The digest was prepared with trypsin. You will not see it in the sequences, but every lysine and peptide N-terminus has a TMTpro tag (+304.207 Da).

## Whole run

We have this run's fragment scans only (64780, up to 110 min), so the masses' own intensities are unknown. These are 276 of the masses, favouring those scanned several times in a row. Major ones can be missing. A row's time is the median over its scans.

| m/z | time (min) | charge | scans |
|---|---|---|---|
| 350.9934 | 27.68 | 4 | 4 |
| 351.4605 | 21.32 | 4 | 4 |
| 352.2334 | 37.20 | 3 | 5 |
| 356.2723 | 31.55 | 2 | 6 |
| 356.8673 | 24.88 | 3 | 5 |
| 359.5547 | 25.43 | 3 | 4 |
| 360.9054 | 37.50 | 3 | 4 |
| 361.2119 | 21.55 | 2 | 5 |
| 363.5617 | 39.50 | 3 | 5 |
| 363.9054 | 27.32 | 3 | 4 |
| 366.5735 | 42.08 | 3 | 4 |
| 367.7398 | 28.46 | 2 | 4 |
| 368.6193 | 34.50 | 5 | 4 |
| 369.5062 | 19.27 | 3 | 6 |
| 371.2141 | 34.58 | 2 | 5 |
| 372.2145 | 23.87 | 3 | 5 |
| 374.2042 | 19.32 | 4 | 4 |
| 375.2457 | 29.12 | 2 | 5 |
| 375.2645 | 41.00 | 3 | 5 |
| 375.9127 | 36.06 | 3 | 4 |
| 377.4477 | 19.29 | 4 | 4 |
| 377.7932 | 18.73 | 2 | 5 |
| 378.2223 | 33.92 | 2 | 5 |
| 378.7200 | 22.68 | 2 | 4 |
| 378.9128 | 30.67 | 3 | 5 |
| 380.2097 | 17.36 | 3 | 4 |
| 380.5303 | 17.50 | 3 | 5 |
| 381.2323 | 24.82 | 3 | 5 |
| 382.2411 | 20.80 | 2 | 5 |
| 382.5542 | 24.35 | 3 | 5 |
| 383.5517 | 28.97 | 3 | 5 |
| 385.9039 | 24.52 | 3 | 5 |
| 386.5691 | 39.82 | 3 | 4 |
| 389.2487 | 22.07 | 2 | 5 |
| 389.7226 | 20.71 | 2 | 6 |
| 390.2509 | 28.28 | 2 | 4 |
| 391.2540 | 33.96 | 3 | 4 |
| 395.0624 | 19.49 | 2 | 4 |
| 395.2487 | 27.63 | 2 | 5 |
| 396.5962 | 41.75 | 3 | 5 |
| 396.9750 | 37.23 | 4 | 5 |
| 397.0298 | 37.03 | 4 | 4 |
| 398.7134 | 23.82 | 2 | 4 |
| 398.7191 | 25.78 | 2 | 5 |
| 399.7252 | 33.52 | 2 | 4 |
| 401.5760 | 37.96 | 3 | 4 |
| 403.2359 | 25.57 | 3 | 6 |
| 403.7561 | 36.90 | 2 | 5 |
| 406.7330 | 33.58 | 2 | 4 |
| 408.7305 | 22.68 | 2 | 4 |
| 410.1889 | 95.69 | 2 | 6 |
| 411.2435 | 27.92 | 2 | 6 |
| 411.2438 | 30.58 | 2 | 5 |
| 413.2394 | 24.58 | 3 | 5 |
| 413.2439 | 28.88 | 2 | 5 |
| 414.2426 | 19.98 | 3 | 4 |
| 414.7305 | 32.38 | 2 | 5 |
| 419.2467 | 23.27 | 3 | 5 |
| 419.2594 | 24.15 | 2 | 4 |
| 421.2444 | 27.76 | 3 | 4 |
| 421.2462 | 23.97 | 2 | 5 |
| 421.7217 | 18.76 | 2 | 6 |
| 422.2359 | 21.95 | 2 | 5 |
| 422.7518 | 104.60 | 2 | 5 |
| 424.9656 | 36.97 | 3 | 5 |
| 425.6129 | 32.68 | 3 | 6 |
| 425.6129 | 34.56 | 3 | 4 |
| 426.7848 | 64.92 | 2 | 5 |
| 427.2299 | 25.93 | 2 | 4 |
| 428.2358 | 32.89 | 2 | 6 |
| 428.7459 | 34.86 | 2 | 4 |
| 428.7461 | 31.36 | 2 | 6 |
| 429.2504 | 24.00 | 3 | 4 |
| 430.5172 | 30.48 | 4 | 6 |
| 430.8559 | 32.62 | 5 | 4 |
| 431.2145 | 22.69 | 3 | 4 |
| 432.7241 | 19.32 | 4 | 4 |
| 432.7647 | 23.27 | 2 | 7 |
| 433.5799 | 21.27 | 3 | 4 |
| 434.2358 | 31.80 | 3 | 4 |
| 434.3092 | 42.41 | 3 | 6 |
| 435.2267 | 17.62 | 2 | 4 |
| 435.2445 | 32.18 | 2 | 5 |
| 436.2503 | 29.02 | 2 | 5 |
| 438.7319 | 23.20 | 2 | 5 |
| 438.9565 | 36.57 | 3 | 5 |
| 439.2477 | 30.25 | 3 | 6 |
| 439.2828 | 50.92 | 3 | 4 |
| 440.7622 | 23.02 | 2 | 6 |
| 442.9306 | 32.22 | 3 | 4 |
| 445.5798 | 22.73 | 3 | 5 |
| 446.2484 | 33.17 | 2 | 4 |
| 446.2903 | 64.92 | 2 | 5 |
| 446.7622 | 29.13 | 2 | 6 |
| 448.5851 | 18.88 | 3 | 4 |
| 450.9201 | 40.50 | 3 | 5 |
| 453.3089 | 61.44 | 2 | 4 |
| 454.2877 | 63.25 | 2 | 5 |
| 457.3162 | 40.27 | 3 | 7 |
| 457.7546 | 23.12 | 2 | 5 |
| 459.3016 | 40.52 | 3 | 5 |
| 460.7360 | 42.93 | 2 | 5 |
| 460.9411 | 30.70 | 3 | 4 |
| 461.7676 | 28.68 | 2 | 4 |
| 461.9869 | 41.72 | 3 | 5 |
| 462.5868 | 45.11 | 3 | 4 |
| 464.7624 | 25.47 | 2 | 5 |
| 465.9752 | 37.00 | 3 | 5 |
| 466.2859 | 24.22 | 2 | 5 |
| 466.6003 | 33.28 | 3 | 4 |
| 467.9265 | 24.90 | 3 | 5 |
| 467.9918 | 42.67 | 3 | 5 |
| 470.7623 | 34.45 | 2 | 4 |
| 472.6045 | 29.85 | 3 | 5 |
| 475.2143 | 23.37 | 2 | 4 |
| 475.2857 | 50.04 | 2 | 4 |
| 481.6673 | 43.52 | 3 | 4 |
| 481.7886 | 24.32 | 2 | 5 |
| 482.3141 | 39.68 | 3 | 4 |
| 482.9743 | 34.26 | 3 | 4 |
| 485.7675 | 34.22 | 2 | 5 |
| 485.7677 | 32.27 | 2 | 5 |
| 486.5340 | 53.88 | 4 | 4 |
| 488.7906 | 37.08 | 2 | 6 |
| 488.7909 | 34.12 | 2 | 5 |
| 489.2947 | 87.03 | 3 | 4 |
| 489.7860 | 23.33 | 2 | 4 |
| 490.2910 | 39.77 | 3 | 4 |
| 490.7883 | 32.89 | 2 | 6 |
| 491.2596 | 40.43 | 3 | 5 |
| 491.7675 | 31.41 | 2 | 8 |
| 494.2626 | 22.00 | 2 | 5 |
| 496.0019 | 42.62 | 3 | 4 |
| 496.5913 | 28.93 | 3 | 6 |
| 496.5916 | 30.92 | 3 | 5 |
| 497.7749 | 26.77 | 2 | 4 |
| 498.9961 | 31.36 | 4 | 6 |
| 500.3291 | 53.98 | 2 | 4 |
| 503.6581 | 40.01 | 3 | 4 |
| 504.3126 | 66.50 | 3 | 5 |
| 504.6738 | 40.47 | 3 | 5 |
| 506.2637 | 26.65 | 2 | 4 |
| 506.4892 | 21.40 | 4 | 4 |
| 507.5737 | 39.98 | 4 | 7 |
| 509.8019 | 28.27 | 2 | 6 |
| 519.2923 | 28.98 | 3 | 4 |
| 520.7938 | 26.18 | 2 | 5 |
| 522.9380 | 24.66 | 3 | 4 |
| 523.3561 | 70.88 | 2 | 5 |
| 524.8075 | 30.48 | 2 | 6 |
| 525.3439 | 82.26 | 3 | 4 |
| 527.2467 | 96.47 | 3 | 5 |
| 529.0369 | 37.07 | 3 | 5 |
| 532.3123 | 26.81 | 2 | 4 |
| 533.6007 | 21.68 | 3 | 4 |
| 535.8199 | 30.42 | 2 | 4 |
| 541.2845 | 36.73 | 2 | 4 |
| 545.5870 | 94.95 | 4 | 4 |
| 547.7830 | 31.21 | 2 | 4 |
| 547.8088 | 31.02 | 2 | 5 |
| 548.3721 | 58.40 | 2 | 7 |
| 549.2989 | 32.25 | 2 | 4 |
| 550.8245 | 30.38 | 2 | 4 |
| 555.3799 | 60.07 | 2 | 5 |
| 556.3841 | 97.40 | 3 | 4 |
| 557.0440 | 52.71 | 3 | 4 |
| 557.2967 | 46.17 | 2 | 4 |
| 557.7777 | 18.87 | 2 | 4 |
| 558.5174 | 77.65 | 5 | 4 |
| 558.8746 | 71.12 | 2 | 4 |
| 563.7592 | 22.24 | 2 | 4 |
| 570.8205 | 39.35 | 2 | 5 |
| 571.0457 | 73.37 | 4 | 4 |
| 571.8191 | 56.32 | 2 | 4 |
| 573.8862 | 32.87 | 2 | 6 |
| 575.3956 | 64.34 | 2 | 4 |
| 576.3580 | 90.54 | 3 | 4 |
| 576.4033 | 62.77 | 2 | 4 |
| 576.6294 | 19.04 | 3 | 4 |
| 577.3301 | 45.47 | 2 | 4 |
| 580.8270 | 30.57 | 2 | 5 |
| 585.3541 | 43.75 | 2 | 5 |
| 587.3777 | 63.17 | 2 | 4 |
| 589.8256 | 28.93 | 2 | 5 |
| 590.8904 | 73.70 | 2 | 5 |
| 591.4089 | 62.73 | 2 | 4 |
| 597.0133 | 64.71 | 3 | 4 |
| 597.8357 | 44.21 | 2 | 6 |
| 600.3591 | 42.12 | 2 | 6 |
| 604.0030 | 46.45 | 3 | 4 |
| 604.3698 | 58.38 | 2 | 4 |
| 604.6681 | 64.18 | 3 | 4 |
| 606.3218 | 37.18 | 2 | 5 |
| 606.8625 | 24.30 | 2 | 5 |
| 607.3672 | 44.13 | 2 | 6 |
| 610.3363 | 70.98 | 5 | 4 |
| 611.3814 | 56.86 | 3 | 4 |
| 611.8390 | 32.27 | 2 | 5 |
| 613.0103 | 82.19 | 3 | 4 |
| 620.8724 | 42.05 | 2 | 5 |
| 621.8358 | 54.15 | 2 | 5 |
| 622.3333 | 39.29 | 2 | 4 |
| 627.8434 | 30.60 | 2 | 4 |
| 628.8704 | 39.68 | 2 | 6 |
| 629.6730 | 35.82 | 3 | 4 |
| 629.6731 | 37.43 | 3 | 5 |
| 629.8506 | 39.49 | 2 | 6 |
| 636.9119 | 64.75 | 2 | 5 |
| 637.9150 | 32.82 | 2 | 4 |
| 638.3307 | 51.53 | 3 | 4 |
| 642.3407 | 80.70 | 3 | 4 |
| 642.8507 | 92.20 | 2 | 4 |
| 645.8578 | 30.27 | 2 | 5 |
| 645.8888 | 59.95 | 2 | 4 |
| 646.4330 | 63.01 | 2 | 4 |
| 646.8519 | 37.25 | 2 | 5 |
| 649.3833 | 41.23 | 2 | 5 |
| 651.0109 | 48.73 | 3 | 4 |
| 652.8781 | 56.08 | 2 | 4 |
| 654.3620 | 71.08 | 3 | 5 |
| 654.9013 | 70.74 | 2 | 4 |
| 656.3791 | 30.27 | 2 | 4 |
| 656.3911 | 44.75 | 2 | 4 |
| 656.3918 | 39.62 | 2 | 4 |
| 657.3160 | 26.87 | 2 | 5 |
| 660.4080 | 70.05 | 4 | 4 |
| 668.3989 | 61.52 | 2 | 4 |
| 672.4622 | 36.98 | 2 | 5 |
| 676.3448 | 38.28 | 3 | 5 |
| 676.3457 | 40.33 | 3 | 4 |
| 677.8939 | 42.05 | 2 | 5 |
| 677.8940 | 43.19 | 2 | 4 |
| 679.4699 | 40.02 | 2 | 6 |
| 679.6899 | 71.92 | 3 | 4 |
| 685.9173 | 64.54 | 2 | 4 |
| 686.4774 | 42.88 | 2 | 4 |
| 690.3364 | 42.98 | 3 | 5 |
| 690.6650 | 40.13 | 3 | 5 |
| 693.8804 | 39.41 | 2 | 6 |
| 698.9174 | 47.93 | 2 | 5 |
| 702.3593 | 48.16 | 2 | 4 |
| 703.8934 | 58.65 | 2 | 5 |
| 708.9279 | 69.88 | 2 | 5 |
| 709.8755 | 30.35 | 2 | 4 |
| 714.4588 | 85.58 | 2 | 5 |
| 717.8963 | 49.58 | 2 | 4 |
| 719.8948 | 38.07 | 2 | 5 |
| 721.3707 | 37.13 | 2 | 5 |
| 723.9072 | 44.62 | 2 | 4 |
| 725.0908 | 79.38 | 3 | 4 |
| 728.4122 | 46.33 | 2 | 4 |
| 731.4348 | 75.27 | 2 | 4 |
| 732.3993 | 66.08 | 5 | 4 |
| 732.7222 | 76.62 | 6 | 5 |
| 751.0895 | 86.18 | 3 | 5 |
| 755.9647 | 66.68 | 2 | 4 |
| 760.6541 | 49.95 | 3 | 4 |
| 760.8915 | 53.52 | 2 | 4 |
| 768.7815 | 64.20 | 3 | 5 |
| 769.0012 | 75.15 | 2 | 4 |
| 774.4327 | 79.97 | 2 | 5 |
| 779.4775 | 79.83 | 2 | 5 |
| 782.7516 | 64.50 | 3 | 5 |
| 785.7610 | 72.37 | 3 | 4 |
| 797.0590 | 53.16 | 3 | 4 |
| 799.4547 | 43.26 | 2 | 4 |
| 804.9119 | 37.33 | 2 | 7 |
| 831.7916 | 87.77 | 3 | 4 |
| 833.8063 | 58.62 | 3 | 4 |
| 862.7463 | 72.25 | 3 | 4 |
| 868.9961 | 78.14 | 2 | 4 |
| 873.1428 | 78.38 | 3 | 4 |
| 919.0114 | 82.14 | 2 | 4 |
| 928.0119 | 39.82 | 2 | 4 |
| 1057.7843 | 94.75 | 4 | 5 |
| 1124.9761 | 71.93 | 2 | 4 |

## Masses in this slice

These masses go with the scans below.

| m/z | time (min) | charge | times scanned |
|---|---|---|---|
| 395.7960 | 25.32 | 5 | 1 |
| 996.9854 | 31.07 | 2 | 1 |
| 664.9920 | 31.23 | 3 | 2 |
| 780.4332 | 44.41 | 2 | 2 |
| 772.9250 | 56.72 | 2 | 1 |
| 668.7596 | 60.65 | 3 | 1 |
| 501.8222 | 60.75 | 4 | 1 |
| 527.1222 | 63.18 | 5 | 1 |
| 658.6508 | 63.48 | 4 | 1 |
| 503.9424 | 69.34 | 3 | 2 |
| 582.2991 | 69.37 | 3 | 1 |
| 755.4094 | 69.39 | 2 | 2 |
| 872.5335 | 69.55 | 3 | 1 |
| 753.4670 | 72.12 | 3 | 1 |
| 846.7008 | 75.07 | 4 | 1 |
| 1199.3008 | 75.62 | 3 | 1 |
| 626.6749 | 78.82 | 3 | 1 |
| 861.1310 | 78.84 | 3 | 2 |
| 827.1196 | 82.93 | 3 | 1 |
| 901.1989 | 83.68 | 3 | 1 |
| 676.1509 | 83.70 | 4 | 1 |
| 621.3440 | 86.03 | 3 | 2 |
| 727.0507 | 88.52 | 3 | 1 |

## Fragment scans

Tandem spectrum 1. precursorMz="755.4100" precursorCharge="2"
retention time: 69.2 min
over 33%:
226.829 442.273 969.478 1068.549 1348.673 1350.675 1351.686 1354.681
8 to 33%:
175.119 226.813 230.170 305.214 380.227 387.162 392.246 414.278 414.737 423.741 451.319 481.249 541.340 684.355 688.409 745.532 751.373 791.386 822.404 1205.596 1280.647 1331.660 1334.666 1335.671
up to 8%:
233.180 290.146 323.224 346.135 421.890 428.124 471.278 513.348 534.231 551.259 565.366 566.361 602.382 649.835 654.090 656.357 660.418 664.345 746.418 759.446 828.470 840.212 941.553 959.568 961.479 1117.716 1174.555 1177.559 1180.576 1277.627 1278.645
Ion assignments: y(1) (175.12) | y(2) (290.15) | cleaved tag (305.21) | y(3)-NH3 (387.16) | a(1) (414.28) | b(5)-H2O^2 (414.74) | b(5)^2 (423.74) | b(1) (442.27) | b(6)-H2O^2 (471.28) | a(2) (513.35) | y(4)-NH3 (534.23) | b(2) (541.34) | y(4) (551.26) | a(3) (660.42) | y(5) (664.35) | b(3) (688.41) | y(6) (751.37) | b(4) (759.45) | y(7) (822.40) | b(5)-H2O (828.47) | b(6)-H2O (941.55) | b(6) (959.57) | y(8) (969.48) | y(9) (1068.55)
Candidate sequences:
* HVFASLFNDR	0.99

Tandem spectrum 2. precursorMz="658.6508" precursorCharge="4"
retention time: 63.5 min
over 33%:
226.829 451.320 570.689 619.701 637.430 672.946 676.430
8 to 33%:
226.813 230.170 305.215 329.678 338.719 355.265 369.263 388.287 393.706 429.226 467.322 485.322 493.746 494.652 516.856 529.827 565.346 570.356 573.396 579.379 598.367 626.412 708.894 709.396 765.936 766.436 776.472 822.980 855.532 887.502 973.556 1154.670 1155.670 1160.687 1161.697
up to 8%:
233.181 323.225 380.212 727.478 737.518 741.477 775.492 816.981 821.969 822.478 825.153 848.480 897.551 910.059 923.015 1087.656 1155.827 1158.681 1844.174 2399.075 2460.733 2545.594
Ion assignments: cleaved tag (305.22) | y(3)^2 (338.72) | b(1)^2 (369.26) | y(1) (451.32) | b(3)^2 (467.32) | b(8)^3 (494.65) | b(4)^2 (516.86) | b(10)^3 (570.69) | b(5)^2 (573.40) | y(2) (579.38) | b(11)^3 (619.70) | b(6)^2 (637.43) | b(7)^2 (672.95) | y(3) (676.43) | b(1) (737.52) | b(8)^2 (741.48) | y(4) (775.49) | b(10)^2 (855.53)
Candidate sequences:
* KPVVLQAHLDM(+15.99)VPQK	0.99

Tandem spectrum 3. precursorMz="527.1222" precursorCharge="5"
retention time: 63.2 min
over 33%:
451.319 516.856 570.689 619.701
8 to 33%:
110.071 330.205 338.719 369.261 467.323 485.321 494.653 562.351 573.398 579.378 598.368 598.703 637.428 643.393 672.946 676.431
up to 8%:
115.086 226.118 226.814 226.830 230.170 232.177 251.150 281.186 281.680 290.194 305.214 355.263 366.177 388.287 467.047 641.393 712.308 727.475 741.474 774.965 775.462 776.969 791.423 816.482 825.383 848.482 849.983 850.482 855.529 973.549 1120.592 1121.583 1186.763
Same neutral mass as scan 2, at another charge and at about the same time. Recurring here: that scan's b(8)^3, b(10)^2, b(10)^3, b(11)^3, y(1), y(2), y(3) and y(3)^2.
Ion assignments: imm H (110.07) | int. PQ (226.12) | int. HL (251.15) | y(2)-NH3^2 (281.68) | y(2)^2 (290.19) | cleaved tag (305.21) | y(3)-NH3^2 (330.21) | y(3)^2 (338.72) | int. HLD (366.18) | b(1)^2 (369.26) | y(1) (451.32) | b(3)^2 (467.32) | b(8)^3 (494.65) | b(4)^2 (516.86) | y(2)-NH3 (562.35) | b(10)^3 (570.69) | b(5)^2 (573.40) | y(2) (579.38) | b(11)^3 (619.70) | b(6)^2 (637.43) | b(7)^2 (672.95) | y(3) (676.43) | b(8)^2 (741.47) | y(12)^2 (849.98) | y(12)^2 iso1 (850.48) | b(10)^2 (855.53)
Candidate sequences:
* KPVVLQAHLDM(+15.99)VPQK	0.99

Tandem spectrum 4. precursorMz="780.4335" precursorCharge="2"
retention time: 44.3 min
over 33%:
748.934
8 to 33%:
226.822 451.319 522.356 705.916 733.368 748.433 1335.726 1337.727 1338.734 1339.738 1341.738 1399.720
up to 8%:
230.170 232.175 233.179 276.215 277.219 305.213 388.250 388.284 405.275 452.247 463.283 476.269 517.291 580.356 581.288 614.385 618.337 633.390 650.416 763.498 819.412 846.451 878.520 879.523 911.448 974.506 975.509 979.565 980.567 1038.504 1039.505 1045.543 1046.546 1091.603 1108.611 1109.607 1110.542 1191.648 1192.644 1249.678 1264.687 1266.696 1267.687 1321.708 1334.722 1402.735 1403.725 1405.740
Ion assignments: cleaved tag (305.21) | y(1) (451.32) | b(1) (452.25) | b(2)-CH4SO (517.29) | y(2) (522.36) | b(2) (581.29) | b(3)-CH4SO (618.34) | y(3)-NH3 (633.39) | y(3) (650.42) | b(4)-CH4SO (733.37) | p-CH4SO^2 (748.43) | y(4) (763.50) | b(5)-CH4SO (846.45) | y(5) (878.52) | b(6)-CH4SO (974.51) | y(6) (979.57) | b(6) (1038.50) | b(7)-CH4SO (1045.54) | y(7)-NH3 (1091.60) | y(7) (1108.61)
Candidate sequences:
* M(+15.99)ETDLQAK	0.90

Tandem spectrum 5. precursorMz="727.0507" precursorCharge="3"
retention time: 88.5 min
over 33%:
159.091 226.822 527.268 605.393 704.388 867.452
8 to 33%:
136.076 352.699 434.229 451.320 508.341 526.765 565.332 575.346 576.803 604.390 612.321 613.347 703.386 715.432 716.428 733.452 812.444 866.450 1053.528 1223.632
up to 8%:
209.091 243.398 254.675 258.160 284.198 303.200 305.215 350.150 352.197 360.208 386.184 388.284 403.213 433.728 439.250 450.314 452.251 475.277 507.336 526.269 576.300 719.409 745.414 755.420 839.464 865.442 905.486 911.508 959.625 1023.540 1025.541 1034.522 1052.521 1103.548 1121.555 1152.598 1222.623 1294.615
Ion assignments: imm W (159.09) | cleaved tag (305.22) | y(3)-NH3 (386.18) | y(3) (403.21) | b(1) (452.25) | b(2) (565.33) | y(5) (613.35) | b(4) (719.41) | y(7) (755.42) | y(8) (812.44) | b(5) (905.49) | y(9) (911.51) | b(6) (1034.52) | b(7)-H2O (1103.55) | b(7) (1121.56)
Candidate sequences:
* M(+15.99)LPGWESFVGAAPIPMR	0.99

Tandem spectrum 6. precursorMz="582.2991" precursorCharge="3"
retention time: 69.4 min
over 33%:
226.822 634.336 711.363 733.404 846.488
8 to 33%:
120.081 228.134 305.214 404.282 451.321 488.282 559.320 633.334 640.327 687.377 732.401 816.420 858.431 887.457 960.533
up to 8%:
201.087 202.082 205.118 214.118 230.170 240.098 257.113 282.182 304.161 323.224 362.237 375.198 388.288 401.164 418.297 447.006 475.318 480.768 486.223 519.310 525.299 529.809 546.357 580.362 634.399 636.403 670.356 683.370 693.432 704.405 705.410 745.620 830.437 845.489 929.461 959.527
Ion assignments: imm F (120.08) | y(2) (304.16) | cleaved tag (305.21) | b(1) (362.24) | y(3) (375.20) | y(4) (488.28) | b(2) (525.30) | y(5) (559.32) | b(3) (640.33) | y(6)-NH3 (670.36) | a(4) (683.37) | y(6) (687.38) | b(4) (711.36) | y(7) (816.42) | a(5) (830.44) | b(5) (858.43) | y(8) (887.46) | b(6) (929.46)
Candidate sequences:
* GYDAFAEQALAER	0.99

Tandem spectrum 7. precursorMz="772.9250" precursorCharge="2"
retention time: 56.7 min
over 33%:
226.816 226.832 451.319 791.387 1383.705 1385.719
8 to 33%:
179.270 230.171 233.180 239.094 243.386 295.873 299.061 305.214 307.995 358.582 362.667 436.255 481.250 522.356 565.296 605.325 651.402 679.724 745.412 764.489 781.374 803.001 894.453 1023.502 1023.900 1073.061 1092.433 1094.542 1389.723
Against scan 4, this peptide measures about 15.02 Da lighter. The peaks in common include that scan's y(1) and y(2). Shifted by that mass: scan 4's b(6) to 1023.50.
Ion assignments: cleaved tag (305.21) | b(1) (436.26) | y(1) (451.32) | y(2) (522.36) | b(2) (565.30) | y(3) (651.40) | y(4) (764.49) | b(4) (781.37) | b(5) (894.45) | b(6) (1023.50) | b(7) (1094.54)
Candidate sequences:
* METDLQ(+0.98)AK	0.99

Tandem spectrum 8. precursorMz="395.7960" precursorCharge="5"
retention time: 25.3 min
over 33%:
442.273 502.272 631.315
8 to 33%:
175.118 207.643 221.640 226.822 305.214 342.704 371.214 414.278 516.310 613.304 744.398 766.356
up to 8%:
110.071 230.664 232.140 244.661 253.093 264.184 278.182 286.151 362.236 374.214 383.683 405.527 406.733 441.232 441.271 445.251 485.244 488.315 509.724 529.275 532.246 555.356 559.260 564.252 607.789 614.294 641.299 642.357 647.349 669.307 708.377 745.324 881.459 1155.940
Ion assignments: imm H (110.07) | y(1) (175.12) | y(2) (232.14) | cleaved tag (305.21) | b(1) (362.24) | y(8)^2 (383.68) | y(12)^3 (405.53) | a(3) (488.32) | y(10)^2 (509.72) | b(3) (516.31) | y(6) (532.25) | y(11)^2 (559.26) | y(12)^2 (607.79) | b(4) (647.35) | y(7) (669.31) | y(8) (766.36)
Candidate sequences:
* GT(-18.01)AMNPVDHPHGGGEGR	0.85
* none of these	0.15

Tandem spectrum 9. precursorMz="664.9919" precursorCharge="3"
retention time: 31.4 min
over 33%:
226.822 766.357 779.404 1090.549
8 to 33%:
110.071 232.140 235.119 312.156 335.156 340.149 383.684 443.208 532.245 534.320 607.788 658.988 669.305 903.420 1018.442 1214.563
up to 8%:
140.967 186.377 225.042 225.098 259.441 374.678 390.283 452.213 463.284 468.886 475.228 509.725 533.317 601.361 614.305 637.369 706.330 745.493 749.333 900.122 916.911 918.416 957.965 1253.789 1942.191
Against scan 8, this peptide measures about 18.01 Da heavier. The peaks in common include that scan's y(2), y(6), y(7), y(8), y(8)^2, y(10)^2 and y(12)^2. Shifted by that mass: scan 8's b(3) to 534.32.
Ion assignments: imm H (110.07) | y(2) (232.14) | int. HP (235.12) | int. PVD (312.16) | y(7)^2 (335.16) | y(8)-H2O^2 (374.68) | y(8)^2 (383.68) | y(9)-H2O^2 (443.21) | y(9)^2 (452.21) | b(2) (463.28) | y(5) (475.23) | y(10)^2 (509.73) | y(6) (532.25) | b(3) (534.32) | y(12)^2 (607.79) | b(9)^2 (614.31) | p-H2O^3 (658.99) | y(7) (669.31) | y(8)-NH3 (749.33) | y(8) (766.36) | b(5) (779.40) | y(9) (903.42) | y(10) (1018.44) | b(8) (1090.55) | y(12) (1214.56)
Candidate sequences:
* GTAMNPVDHPHGGGEGR	0.99

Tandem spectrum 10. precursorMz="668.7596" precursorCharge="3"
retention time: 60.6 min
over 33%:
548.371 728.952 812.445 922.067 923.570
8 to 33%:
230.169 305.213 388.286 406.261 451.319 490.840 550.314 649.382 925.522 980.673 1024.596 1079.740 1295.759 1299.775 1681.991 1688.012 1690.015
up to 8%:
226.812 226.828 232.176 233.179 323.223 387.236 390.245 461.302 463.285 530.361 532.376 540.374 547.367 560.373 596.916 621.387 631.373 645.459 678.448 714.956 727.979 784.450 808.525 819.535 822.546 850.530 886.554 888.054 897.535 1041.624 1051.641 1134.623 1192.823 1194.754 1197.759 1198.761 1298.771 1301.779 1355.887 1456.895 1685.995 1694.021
Ion assignments: cleaved tag (305.21) | b(1) (406.26) | y(1) (451.32) | b(2) (463.29) | y(3)^2 (490.84) | y(2)-H2O (530.36) | int. VK (532.38) | y(4)^2 (540.37) | y(2) (548.37) | b(3) (550.31) | y(5)^2 (596.92) | a(4) (621.39) | b(4)-H2O (631.37) | int. IVK (645.46) | b(4) (649.38) | y(6)^2 (678.45) | y(7)^2 (727.98) | b(8)^2 (728.95) | a(5) (784.45) | int. YIVK (808.53) | b(5) (812.45) | a(6) (897.54) | b(6) (925.52) | y(3) (980.67) | b(7) (1024.60) | y(4) (1079.74) | y(5) (1192.82) | y(6) (1355.89) | b(8) (1456.90)
Candidate sequences:
* TGSVYIVKPK	0.99

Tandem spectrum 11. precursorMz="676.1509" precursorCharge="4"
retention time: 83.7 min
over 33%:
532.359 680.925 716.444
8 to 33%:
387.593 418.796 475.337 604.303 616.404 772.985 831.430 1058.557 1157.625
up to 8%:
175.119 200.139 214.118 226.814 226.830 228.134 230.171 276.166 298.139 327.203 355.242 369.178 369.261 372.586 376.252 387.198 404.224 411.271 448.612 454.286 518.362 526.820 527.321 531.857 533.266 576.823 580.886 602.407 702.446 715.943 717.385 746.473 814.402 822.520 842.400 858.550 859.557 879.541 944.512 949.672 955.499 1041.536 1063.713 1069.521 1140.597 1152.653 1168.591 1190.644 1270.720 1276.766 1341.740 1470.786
Ion assignments: y(1) (175.12) | int. IN-CO (200.14) | int. VN (214.12) | int. IN (228.13) | y(2) (276.17) | int. PAE (298.14) | int. VIN (327.20) | int. PAEA (369.18) | b(1)^2 (369.26) | y(3)-NH3 (387.20) | y(3) (404.22) | b(2)^2 (418.80) | b(3)^2 (475.34) | b(4)^2 (532.36) | y(4) (533.27) | b(5)^2 (580.89) | y(5) (604.30) | b(6)^2 (616.40) | b(7)^2 (680.93) | b(8)^2 (716.44) | y(6) (717.39) | b(9)^2 (772.99) | y(7)-NH3 (814.40) | b(10)^2 (822.52) | y(7) (831.43) | b(11)^2 (879.54) | y(8) (944.51) | b(3) (949.67) | y(9)-NH3 (1041.54) | y(9) (1058.56) | b(4) (1063.71) | y(10)-NH3 (1140.60) | y(10) (1157.63) | y(11) (1270.72) | y(12) (1341.74) | y(13) (1470.79)
Candidate sequences:
* KVINPAEAIVNLNLAEQTR	0.99

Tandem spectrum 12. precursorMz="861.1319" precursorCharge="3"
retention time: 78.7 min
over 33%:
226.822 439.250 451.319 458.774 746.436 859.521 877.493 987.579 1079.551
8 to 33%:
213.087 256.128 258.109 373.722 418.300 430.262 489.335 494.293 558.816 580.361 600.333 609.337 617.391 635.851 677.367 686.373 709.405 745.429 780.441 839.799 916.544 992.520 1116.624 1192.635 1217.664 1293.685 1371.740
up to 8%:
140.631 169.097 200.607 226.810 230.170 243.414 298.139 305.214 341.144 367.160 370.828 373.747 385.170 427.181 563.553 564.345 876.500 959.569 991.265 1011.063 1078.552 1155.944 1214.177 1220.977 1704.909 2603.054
Ion assignments: int. PA (169.10) | int. DP (213.09) | int. QE (258.11) | int. PAE (298.14) | cleaved tag (305.21) | b(1) (418.30) | int. PAEE (427.18) | y(5)^2 (439.25) | y(1) (451.32) | b(2) (489.34) | y(2) (580.36) | b(3) (617.39) | y(3) (709.41) | b(4) (746.44) | y(4) (780.44) | b(5) (859.52) | y(5) (877.49) | b(6) (916.54) | b(7) (987.58) | y(6) (992.52) | y(7) (1079.55) | b(8) (1116.62) | y(8) (1192.64) | b(9) (1217.66) | y(9) (1293.69) | b(11)-H2O (1371.74) | b(14) (1704.91)
Candidate sequences:
* LAQELGAETATLSDPAEEK	0.99

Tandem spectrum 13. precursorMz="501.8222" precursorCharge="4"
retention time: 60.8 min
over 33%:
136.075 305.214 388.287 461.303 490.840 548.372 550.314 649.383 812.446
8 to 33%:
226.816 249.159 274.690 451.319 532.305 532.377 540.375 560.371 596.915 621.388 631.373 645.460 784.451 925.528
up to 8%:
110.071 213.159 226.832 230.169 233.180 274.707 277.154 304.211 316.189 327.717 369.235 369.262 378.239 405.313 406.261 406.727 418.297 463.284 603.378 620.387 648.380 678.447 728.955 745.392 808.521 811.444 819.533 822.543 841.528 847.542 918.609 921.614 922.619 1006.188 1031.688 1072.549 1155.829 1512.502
Same neutral mass as scan 10, in a different charge state and at about the same time. Recurring here: that scan's b(6), b(8)^2, y(1), y(2), y(3)^2, y(4)^2, y(5)^2 and y(6)^2.
Ion assignments: imm Y (136.08) | int. IV (213.16) | int. YI-CO (249.16) | y(2)^2 (274.69) | int. YI (277.15) | cleaved tag (305.21) | b(1) (406.26) | y(1) (451.32) | b(2) (463.28) | y(3)^2 (490.84) | b(3)-H2O (532.31) | int. VK (532.38) | y(4)^2 (540.38) | y(2) (548.37) | b(3) (550.31) | y(5)^2 (596.92) | a(4) (621.39) | b(4)-H2O (631.37) | int. IVK (645.46) | b(4) (649.38) | y(6)^2 (678.45) | b(8)^2 (728.96) | a(5) (784.45) | int. YIVK (808.52) | b(5) (812.45) | b(6) (925.53)
Candidate sequences:
* TGSVYIVKPK	0.99

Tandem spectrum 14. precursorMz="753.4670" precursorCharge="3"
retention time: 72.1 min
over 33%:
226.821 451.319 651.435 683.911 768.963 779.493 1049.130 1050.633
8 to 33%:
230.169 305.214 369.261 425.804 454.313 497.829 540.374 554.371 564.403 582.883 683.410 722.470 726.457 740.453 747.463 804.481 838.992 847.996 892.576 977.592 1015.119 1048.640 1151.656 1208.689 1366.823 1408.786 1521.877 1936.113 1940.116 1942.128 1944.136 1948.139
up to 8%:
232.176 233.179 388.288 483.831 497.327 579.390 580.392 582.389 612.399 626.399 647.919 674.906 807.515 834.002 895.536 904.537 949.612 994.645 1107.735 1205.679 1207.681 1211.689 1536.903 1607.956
Ion assignments: cleaved tag (305.21) | b(1)^2 (369.26) | b(2)^2 (425.80) | y(1) (451.32) | b(3)^2 (454.31) | b(4)^2 (497.83) | b(5)^2 (554.37) | y(2) (564.40) | b(6)^2 (582.88) | b(7)^2 (626.40) | y(3) (651.44) | b(8)-H2O^2 (674.91) | b(8)^2 (683.91) | y(4) (722.47) | b(9)^2 (740.45) | p-H2O^3 (747.46) | b(10)^2 (768.96) | y(5) (779.49) | b(11)^2 (804.48) | b(12)-H2O^2 (838.99) | b(12)^2 (848.00) | y(6) (892.58) | b(13)-H2O^2 (895.54) | b(13)^2 (904.54) | b(4) (994.65) | b(5) (1107.74) | y(9) (1151.66) | b(8) (1366.82) | y(12) (1408.79) | y(13) (1521.88) | b(11) (1607.96)
Candidate sequences:
* KLGSIGSDLGASIK	0.99

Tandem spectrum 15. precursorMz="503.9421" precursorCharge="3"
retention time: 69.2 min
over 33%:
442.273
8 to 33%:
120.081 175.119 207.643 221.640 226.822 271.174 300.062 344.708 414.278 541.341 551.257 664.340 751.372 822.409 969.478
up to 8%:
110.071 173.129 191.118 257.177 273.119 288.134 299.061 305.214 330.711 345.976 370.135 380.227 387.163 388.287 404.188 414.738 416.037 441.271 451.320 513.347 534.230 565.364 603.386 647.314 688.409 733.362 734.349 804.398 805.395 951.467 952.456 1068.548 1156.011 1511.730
Same neutral mass as scan 1, at another charge and at about the same time. Recurring here: scan 1's b(3), y(1), y(4), y(5), y(6), y(7), y(8) and y(9).
Ion assignments: imm H (110.07) | imm F (120.08) | y(1) (175.12) | b(1)^2 (221.64) | b(2)^2 (271.17) | y(2)-NH3 (273.12) | cleaved tag (305.21) | b(3)^2 (344.71) | b(4)^2 (380.23) | y(3)-NH3 (387.16) | y(3) (404.19) | a(1) (414.28) | b(5)-H2O^2 (414.74) | b(1) (442.27) | a(2) (513.35) | y(4)-NH3 (534.23) | b(2) (541.34) | y(4) (551.26) | y(5)-NH3 (647.31) | y(5) (664.34) | b(3) (688.41) | y(6)-H2O (733.36) | y(6)-NH3 (734.35) | y(6) (751.37) | y(7)-H2O (804.40) | y(7) (822.41) | y(8)-H2O (951.47) | y(8)-NH3 (952.46) | y(8) (969.48) | y(9) (1068.55)
Candidate sequences:
* HVFASLFNDR	0.99

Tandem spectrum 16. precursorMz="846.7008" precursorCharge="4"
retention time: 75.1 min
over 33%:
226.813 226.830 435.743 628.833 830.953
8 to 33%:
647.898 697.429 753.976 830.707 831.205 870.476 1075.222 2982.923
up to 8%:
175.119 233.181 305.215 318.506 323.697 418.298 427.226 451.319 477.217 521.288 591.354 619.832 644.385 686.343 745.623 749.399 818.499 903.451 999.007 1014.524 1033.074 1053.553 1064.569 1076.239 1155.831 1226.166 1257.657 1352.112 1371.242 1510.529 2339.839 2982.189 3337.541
Ion assignments: y(1) (175.12) | cleaved tag (305.22) | y(7)-NH3^2 (427.23) | y(7)^2 (435.74) | b(2) (521.29) | b(5)^2 (591.35) | y(11)-H2O^2 (619.83) | y(11)^2 (628.83) | y(5) (644.39) | b(6)^2 (647.90) | y(12)^2 (686.34) | b(7)^2 (697.43) | b(4) (749.40) | b(8)^2 (753.98) | b(9)^2 (818.50) | p-CH4SO^4 (830.71) | p-CH4SO^4 iso1 (830.95) | p-CH4SO^4 iso2 (831.21) | y(7) (870.48) | b(13)^2 (1064.57) | b(17)^2 (1257.66)
Candidate sequences:
* TDLDKLVIEM(+15.99)ETN(+0.98)GTIDPEEAIRR	0.99

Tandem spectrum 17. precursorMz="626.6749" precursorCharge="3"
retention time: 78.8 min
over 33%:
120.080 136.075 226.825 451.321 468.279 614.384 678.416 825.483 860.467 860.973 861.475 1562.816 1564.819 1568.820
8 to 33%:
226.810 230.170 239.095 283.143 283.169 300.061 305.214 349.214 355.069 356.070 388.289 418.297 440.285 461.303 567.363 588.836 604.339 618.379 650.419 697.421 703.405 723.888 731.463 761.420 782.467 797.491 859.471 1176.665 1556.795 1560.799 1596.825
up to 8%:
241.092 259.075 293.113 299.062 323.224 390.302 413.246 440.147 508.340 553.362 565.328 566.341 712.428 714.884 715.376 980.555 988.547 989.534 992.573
Ion assignments: imm F (120.08) | imm Y (136.08) | cleaved tag (305.21) | int. YEM(+15.99) (440.15) | a(1) (440.29) | y(1) (451.32) | b(1) (468.28) | b(2) (565.33) | y(2) (614.38) | a(3) (650.42) | b(3) (678.42) | y(3)-CH4SO (697.42) | y(3) (761.42) | a(4) (797.49) | b(4) (825.48) | b(5) (988.55) | y(5)-CH4SO (989.53)
Candidate sequences:
* YPIFYEM(+15.99)YK	0.90

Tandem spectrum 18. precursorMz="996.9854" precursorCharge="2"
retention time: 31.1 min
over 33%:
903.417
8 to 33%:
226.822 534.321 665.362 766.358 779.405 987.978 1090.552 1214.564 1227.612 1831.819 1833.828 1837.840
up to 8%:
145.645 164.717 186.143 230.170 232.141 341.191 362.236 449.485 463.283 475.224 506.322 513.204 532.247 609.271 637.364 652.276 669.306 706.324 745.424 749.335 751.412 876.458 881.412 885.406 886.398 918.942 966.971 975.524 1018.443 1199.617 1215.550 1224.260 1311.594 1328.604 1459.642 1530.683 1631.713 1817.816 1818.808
Same neutral mass as scan 9, in a different charge state and at about the same time. The peaks in common include that scan's y(2), y(5), y(6), y(7), y(8), y(9), y(10) and y(12).
Ion assignments: y(2) (232.14) | b(1) (362.24) | b(2) (463.28) | y(5) (475.22) | a(3) (506.32) | y(6) (532.25) | b(3) (534.32) | a(4) (637.36) | y(7)-NH3 (652.28) | b(4) (665.36) | y(7) (669.31) | y(8)-NH3 (749.34) | a(5) (751.41) | y(8) (766.36) | b(5) (779.41) | b(6) (876.46) | b(15)^2 (881.41) | y(9)-H2O (885.41) | y(9)-NH3 (886.40) | y(9) (903.42) | b(7) (975.52) | p-H2O^2 (987.98) | y(10) (1018.44) | b(8) (1090.55) | a(9) (1199.62) | y(12) (1214.56) | b(9) (1227.61) | y(13)-NH3 (1311.59) | y(13) (1328.60) | y(14) (1459.64) | y(15) (1530.68)
Candidate sequences:
* GTAMNPVDHPHGGGEGR	0.99

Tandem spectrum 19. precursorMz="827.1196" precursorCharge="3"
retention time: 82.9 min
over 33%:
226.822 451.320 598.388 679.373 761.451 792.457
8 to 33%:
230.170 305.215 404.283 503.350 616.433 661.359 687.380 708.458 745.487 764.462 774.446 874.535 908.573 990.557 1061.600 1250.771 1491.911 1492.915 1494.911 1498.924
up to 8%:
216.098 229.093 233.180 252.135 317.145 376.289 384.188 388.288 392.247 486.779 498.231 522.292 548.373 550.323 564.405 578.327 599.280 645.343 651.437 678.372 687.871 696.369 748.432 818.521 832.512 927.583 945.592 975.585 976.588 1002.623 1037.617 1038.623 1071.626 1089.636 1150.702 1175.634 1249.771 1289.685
Ion assignments: int. NT (216.10) | int. NN (229.09) | cleaved tag (305.22) | int. TNT (317.15) | int. PTAN (384.19) | b(1) (392.25) | y(1) (451.32) | int. PTANN (498.23) | b(2) (578.33) | y(2) (598.39) | int. PTANNT (599.28) | b(3)-H2O (661.36) | b(3) (679.37) | y(3) (761.45) | a(4) (764.46) | b(4)-H2O (774.45) | b(4) (792.46) | y(4) (874.54) | y(5) (975.59) | y(5) iso1 (976.59) | b(6) (990.56) | b(7) (1061.60) | b(8) (1175.63) | b(9) (1289.69)
Candidate sequences:
* SWTLPTANNTNTIYFK	0.99
Probable second peptide in the scan: VVLESLGSIK/2 at m/z 827.02, with b(2) (503.35) | y(2) (564.41) | b(3) (616.43) | y(3) (651.44) | y(4) (708.46) | b(5) (832.51) | y(6) (908.57) | b(6) (945.59) | y(7) (1037.62) | y(8) (1150.70) | y(9) (1249.77)

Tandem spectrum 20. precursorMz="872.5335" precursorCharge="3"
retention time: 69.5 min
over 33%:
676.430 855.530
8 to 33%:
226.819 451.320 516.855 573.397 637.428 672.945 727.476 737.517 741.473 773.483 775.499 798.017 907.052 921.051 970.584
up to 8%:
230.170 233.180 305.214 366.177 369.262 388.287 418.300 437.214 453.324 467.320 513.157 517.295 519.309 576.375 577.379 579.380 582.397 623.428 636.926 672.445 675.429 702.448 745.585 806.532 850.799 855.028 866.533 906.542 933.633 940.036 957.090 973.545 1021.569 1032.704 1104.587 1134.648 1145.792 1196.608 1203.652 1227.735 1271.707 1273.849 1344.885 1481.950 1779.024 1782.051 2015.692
Against scan 2, the neutral mass is about 16.00 Da lighter. Recurring here: scan 2's b(6)^2, b(7)^2, b(8)^2, b(10)^2, y(1), y(2), y(3) and y(4).
Ion assignments: cleaved tag (305.21) | int. HLD (366.18) | b(1)^2 (369.26) | int. AHLD (437.21) | y(1) (451.32) | b(3)^2 (467.32) | b(4)^2 (516.86) | b(5)^2 (573.40) | y(2) (579.38) | b(6)^2 (637.43) | b(7)^2 (672.95) | y(3) (676.43) | b(1) (737.52) | b(8)^2 (741.47) | y(4) (775.50) | b(9)^2 (798.02) | b(10)^2 (855.53) | p-H2O^3 (866.53) | y(5) (906.54) | b(11)^2 (921.05) | b(3) (933.63) | y(14)^2 (940.04) | b(12)^2 (970.58) | y(6) (1021.57) | b(4) (1032.70) | y(7) (1134.65) | b(5) (1145.79) | y(8) (1271.71) | b(6) (1273.85) | b(7) (1344.89) | b(8) (1481.95)
Candidate sequences:
* KPVVLQAHLDMVPQK	0.99

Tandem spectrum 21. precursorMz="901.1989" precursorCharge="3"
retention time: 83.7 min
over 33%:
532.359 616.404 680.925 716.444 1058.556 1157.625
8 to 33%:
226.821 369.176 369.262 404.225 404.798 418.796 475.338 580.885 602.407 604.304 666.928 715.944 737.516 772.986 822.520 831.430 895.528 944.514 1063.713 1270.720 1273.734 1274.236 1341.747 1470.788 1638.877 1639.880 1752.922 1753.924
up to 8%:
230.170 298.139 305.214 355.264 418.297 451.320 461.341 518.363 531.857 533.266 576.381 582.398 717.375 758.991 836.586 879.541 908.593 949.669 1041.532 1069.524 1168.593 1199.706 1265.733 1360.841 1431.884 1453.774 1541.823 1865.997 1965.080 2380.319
Same neutral mass as scan 11, in a different charge state and at about the same time. Shared peaks include that scan's y(5), y(7), y(8), y(9), y(10), y(11), y(12) and y(13).
Ion assignments: int. PAE (298.14) | cleaved tag (305.21) | int. PAEA (369.18) | b(1)^2 (369.26) | y(3) (404.23) | b(2)^2 (418.80) | b(3)^2 (475.34) | b(4)^2 (532.36) | y(4) (533.27) | b(5)^2 (580.89) | y(5) (604.30) | b(6)^2 (616.40) | b(7)^2 (680.93) | b(8)^2 (716.44) | b(1) (737.52) | b(9)^2 (772.99) | b(10)^2 (822.52) | y(7) (831.43) | b(2) (836.59) | b(11)^2 (879.54) | p-NH3^3 (895.53) | y(8) (944.51) | b(3) (949.67) | y(9)-NH3 (1041.53) | y(9) (1058.56) | b(4) (1063.71) | y(10) (1157.63) | y(11) (1270.72) | y(12) (1341.75) | b(7) (1360.84) | b(8) (1431.88) | y(13)-NH3 (1453.77) | y(13) (1470.79) | y(14) (1541.82) | y(15) (1638.88) | y(15) iso1 (1639.88) | y(16) (1752.92) | y(16) iso1 (1753.92) | y(17) (1866.00) | y(18) (1965.08)
Candidate sequences:
* KVINPAEAIVNLNLAEQTR	0.99

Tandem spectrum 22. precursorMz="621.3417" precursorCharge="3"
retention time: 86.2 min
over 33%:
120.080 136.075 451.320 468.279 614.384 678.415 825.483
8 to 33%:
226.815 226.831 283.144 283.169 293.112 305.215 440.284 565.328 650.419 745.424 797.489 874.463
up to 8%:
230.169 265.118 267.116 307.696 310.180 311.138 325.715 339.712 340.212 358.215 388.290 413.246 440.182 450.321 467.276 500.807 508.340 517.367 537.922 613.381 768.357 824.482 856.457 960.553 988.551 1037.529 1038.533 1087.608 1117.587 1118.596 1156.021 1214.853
Compared with scan 17, this peptide measures about 16.00 Da lighter. Recurring here: that scan's b(1), b(2), b(3), b(4), b(5), y(1) and y(2). Moved by the same mass: that scan's y(3) to 745.42.
Ion assignments: imm F (120.08) | imm Y (136.08) | int. YE-CO (265.12) | int. FY-CO (283.14) | int. YE (293.11) | cleaved tag (305.22) | y(2)^2 (307.70) | int. FY (311.14) | int. PIF (358.22) | int. FYE (440.18) | a(1) (440.28) | y(1) (451.32) | b(1) (468.28) | b(2) (565.33) | y(2) (614.38) | a(3) (650.42) | b(3) (678.42) | y(3) (745.42) | a(4) (797.49) | b(4) (825.48) | y(4)-H2O (856.46) | y(4) (874.46) | a(5) (960.55) | b(5) (988.55) | y(5) (1037.53) | b(6) (1117.59) | b(6) iso1 (1118.60)
Candidate sequences:
* YPIFYEMYK	0.99

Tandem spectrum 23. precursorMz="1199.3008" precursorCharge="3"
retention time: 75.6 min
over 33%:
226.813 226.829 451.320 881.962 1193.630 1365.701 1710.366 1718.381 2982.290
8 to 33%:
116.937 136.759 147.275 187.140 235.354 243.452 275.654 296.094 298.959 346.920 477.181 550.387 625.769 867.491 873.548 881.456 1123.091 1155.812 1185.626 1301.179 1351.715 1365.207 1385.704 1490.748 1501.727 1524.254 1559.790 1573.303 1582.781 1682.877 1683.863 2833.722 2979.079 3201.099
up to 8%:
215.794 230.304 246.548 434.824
Ion assignments: y(1) (451.32) | y(2) (550.39) | y(5) (867.49) | b(5) (873.55) | b(13)^2 (881.46) | b(13)^2 iso1 (881.96) | b(17)^2 (1123.09) | p-NH3^3 (1193.63) | y(9) (1351.72) | b(21)^2 (1365.21) | b(21)^2 iso1 (1365.70) | y(24)-NH3^2 (1524.25) | y(25)-NH3^2 (1559.79) | b(25)^2 (1573.30)
Candidate sequences:
* RAVIESENSAERDQLLENLQEGMEVK	0.90

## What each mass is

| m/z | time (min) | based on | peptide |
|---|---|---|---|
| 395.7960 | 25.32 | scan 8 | GT(-18.01)AMNPVDHPHGGGEGR |
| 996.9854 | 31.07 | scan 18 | GTAMNPVDHPHGGGEGR |
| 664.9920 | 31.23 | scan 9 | GTAMNPVDHPHGGGEGR |
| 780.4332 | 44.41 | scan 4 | M(+15.99)ETDLQAK |
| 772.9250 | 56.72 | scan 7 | METDLQ(+0.98)AK |
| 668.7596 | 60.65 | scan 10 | TGSVYIVKPK |
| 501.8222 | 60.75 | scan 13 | TGSVYIVKPK |
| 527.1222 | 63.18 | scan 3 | KPVVLQAHLDM(+15.99)VPQK |
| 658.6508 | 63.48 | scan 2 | KPVVLQAHLDM(+15.99)VPQK |
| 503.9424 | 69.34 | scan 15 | HVFASLFNDR |
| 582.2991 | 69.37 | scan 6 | GYDAFAEQALAER |
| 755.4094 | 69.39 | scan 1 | HVFASLFNDR |
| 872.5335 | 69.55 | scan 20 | KPVVLQAHLDMVPQK |
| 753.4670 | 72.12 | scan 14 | KLGSIGSDLGASIK |
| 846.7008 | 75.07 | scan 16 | TDLDKLVIEM(+15.99)ETN(+0.98)GTIDPEEAIRR |
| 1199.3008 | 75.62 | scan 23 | RAVIESENSAERDQLLENLQEGMEVK |
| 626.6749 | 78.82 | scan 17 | YPIFYEM(+15.99)YK |
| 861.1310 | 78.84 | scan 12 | LAQELGAETATLSDPAEEK |
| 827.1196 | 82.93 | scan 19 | SWTLPTANNTNTIYFK |
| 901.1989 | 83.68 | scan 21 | KVINPAEAIVNLNLAEQTR |
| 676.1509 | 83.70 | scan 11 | KVINPAEAIVNLNLAEQTR |
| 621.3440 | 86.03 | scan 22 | YPIFYEMYK |
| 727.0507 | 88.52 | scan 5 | M(+15.99)LPGWESFVGAAPIPMR |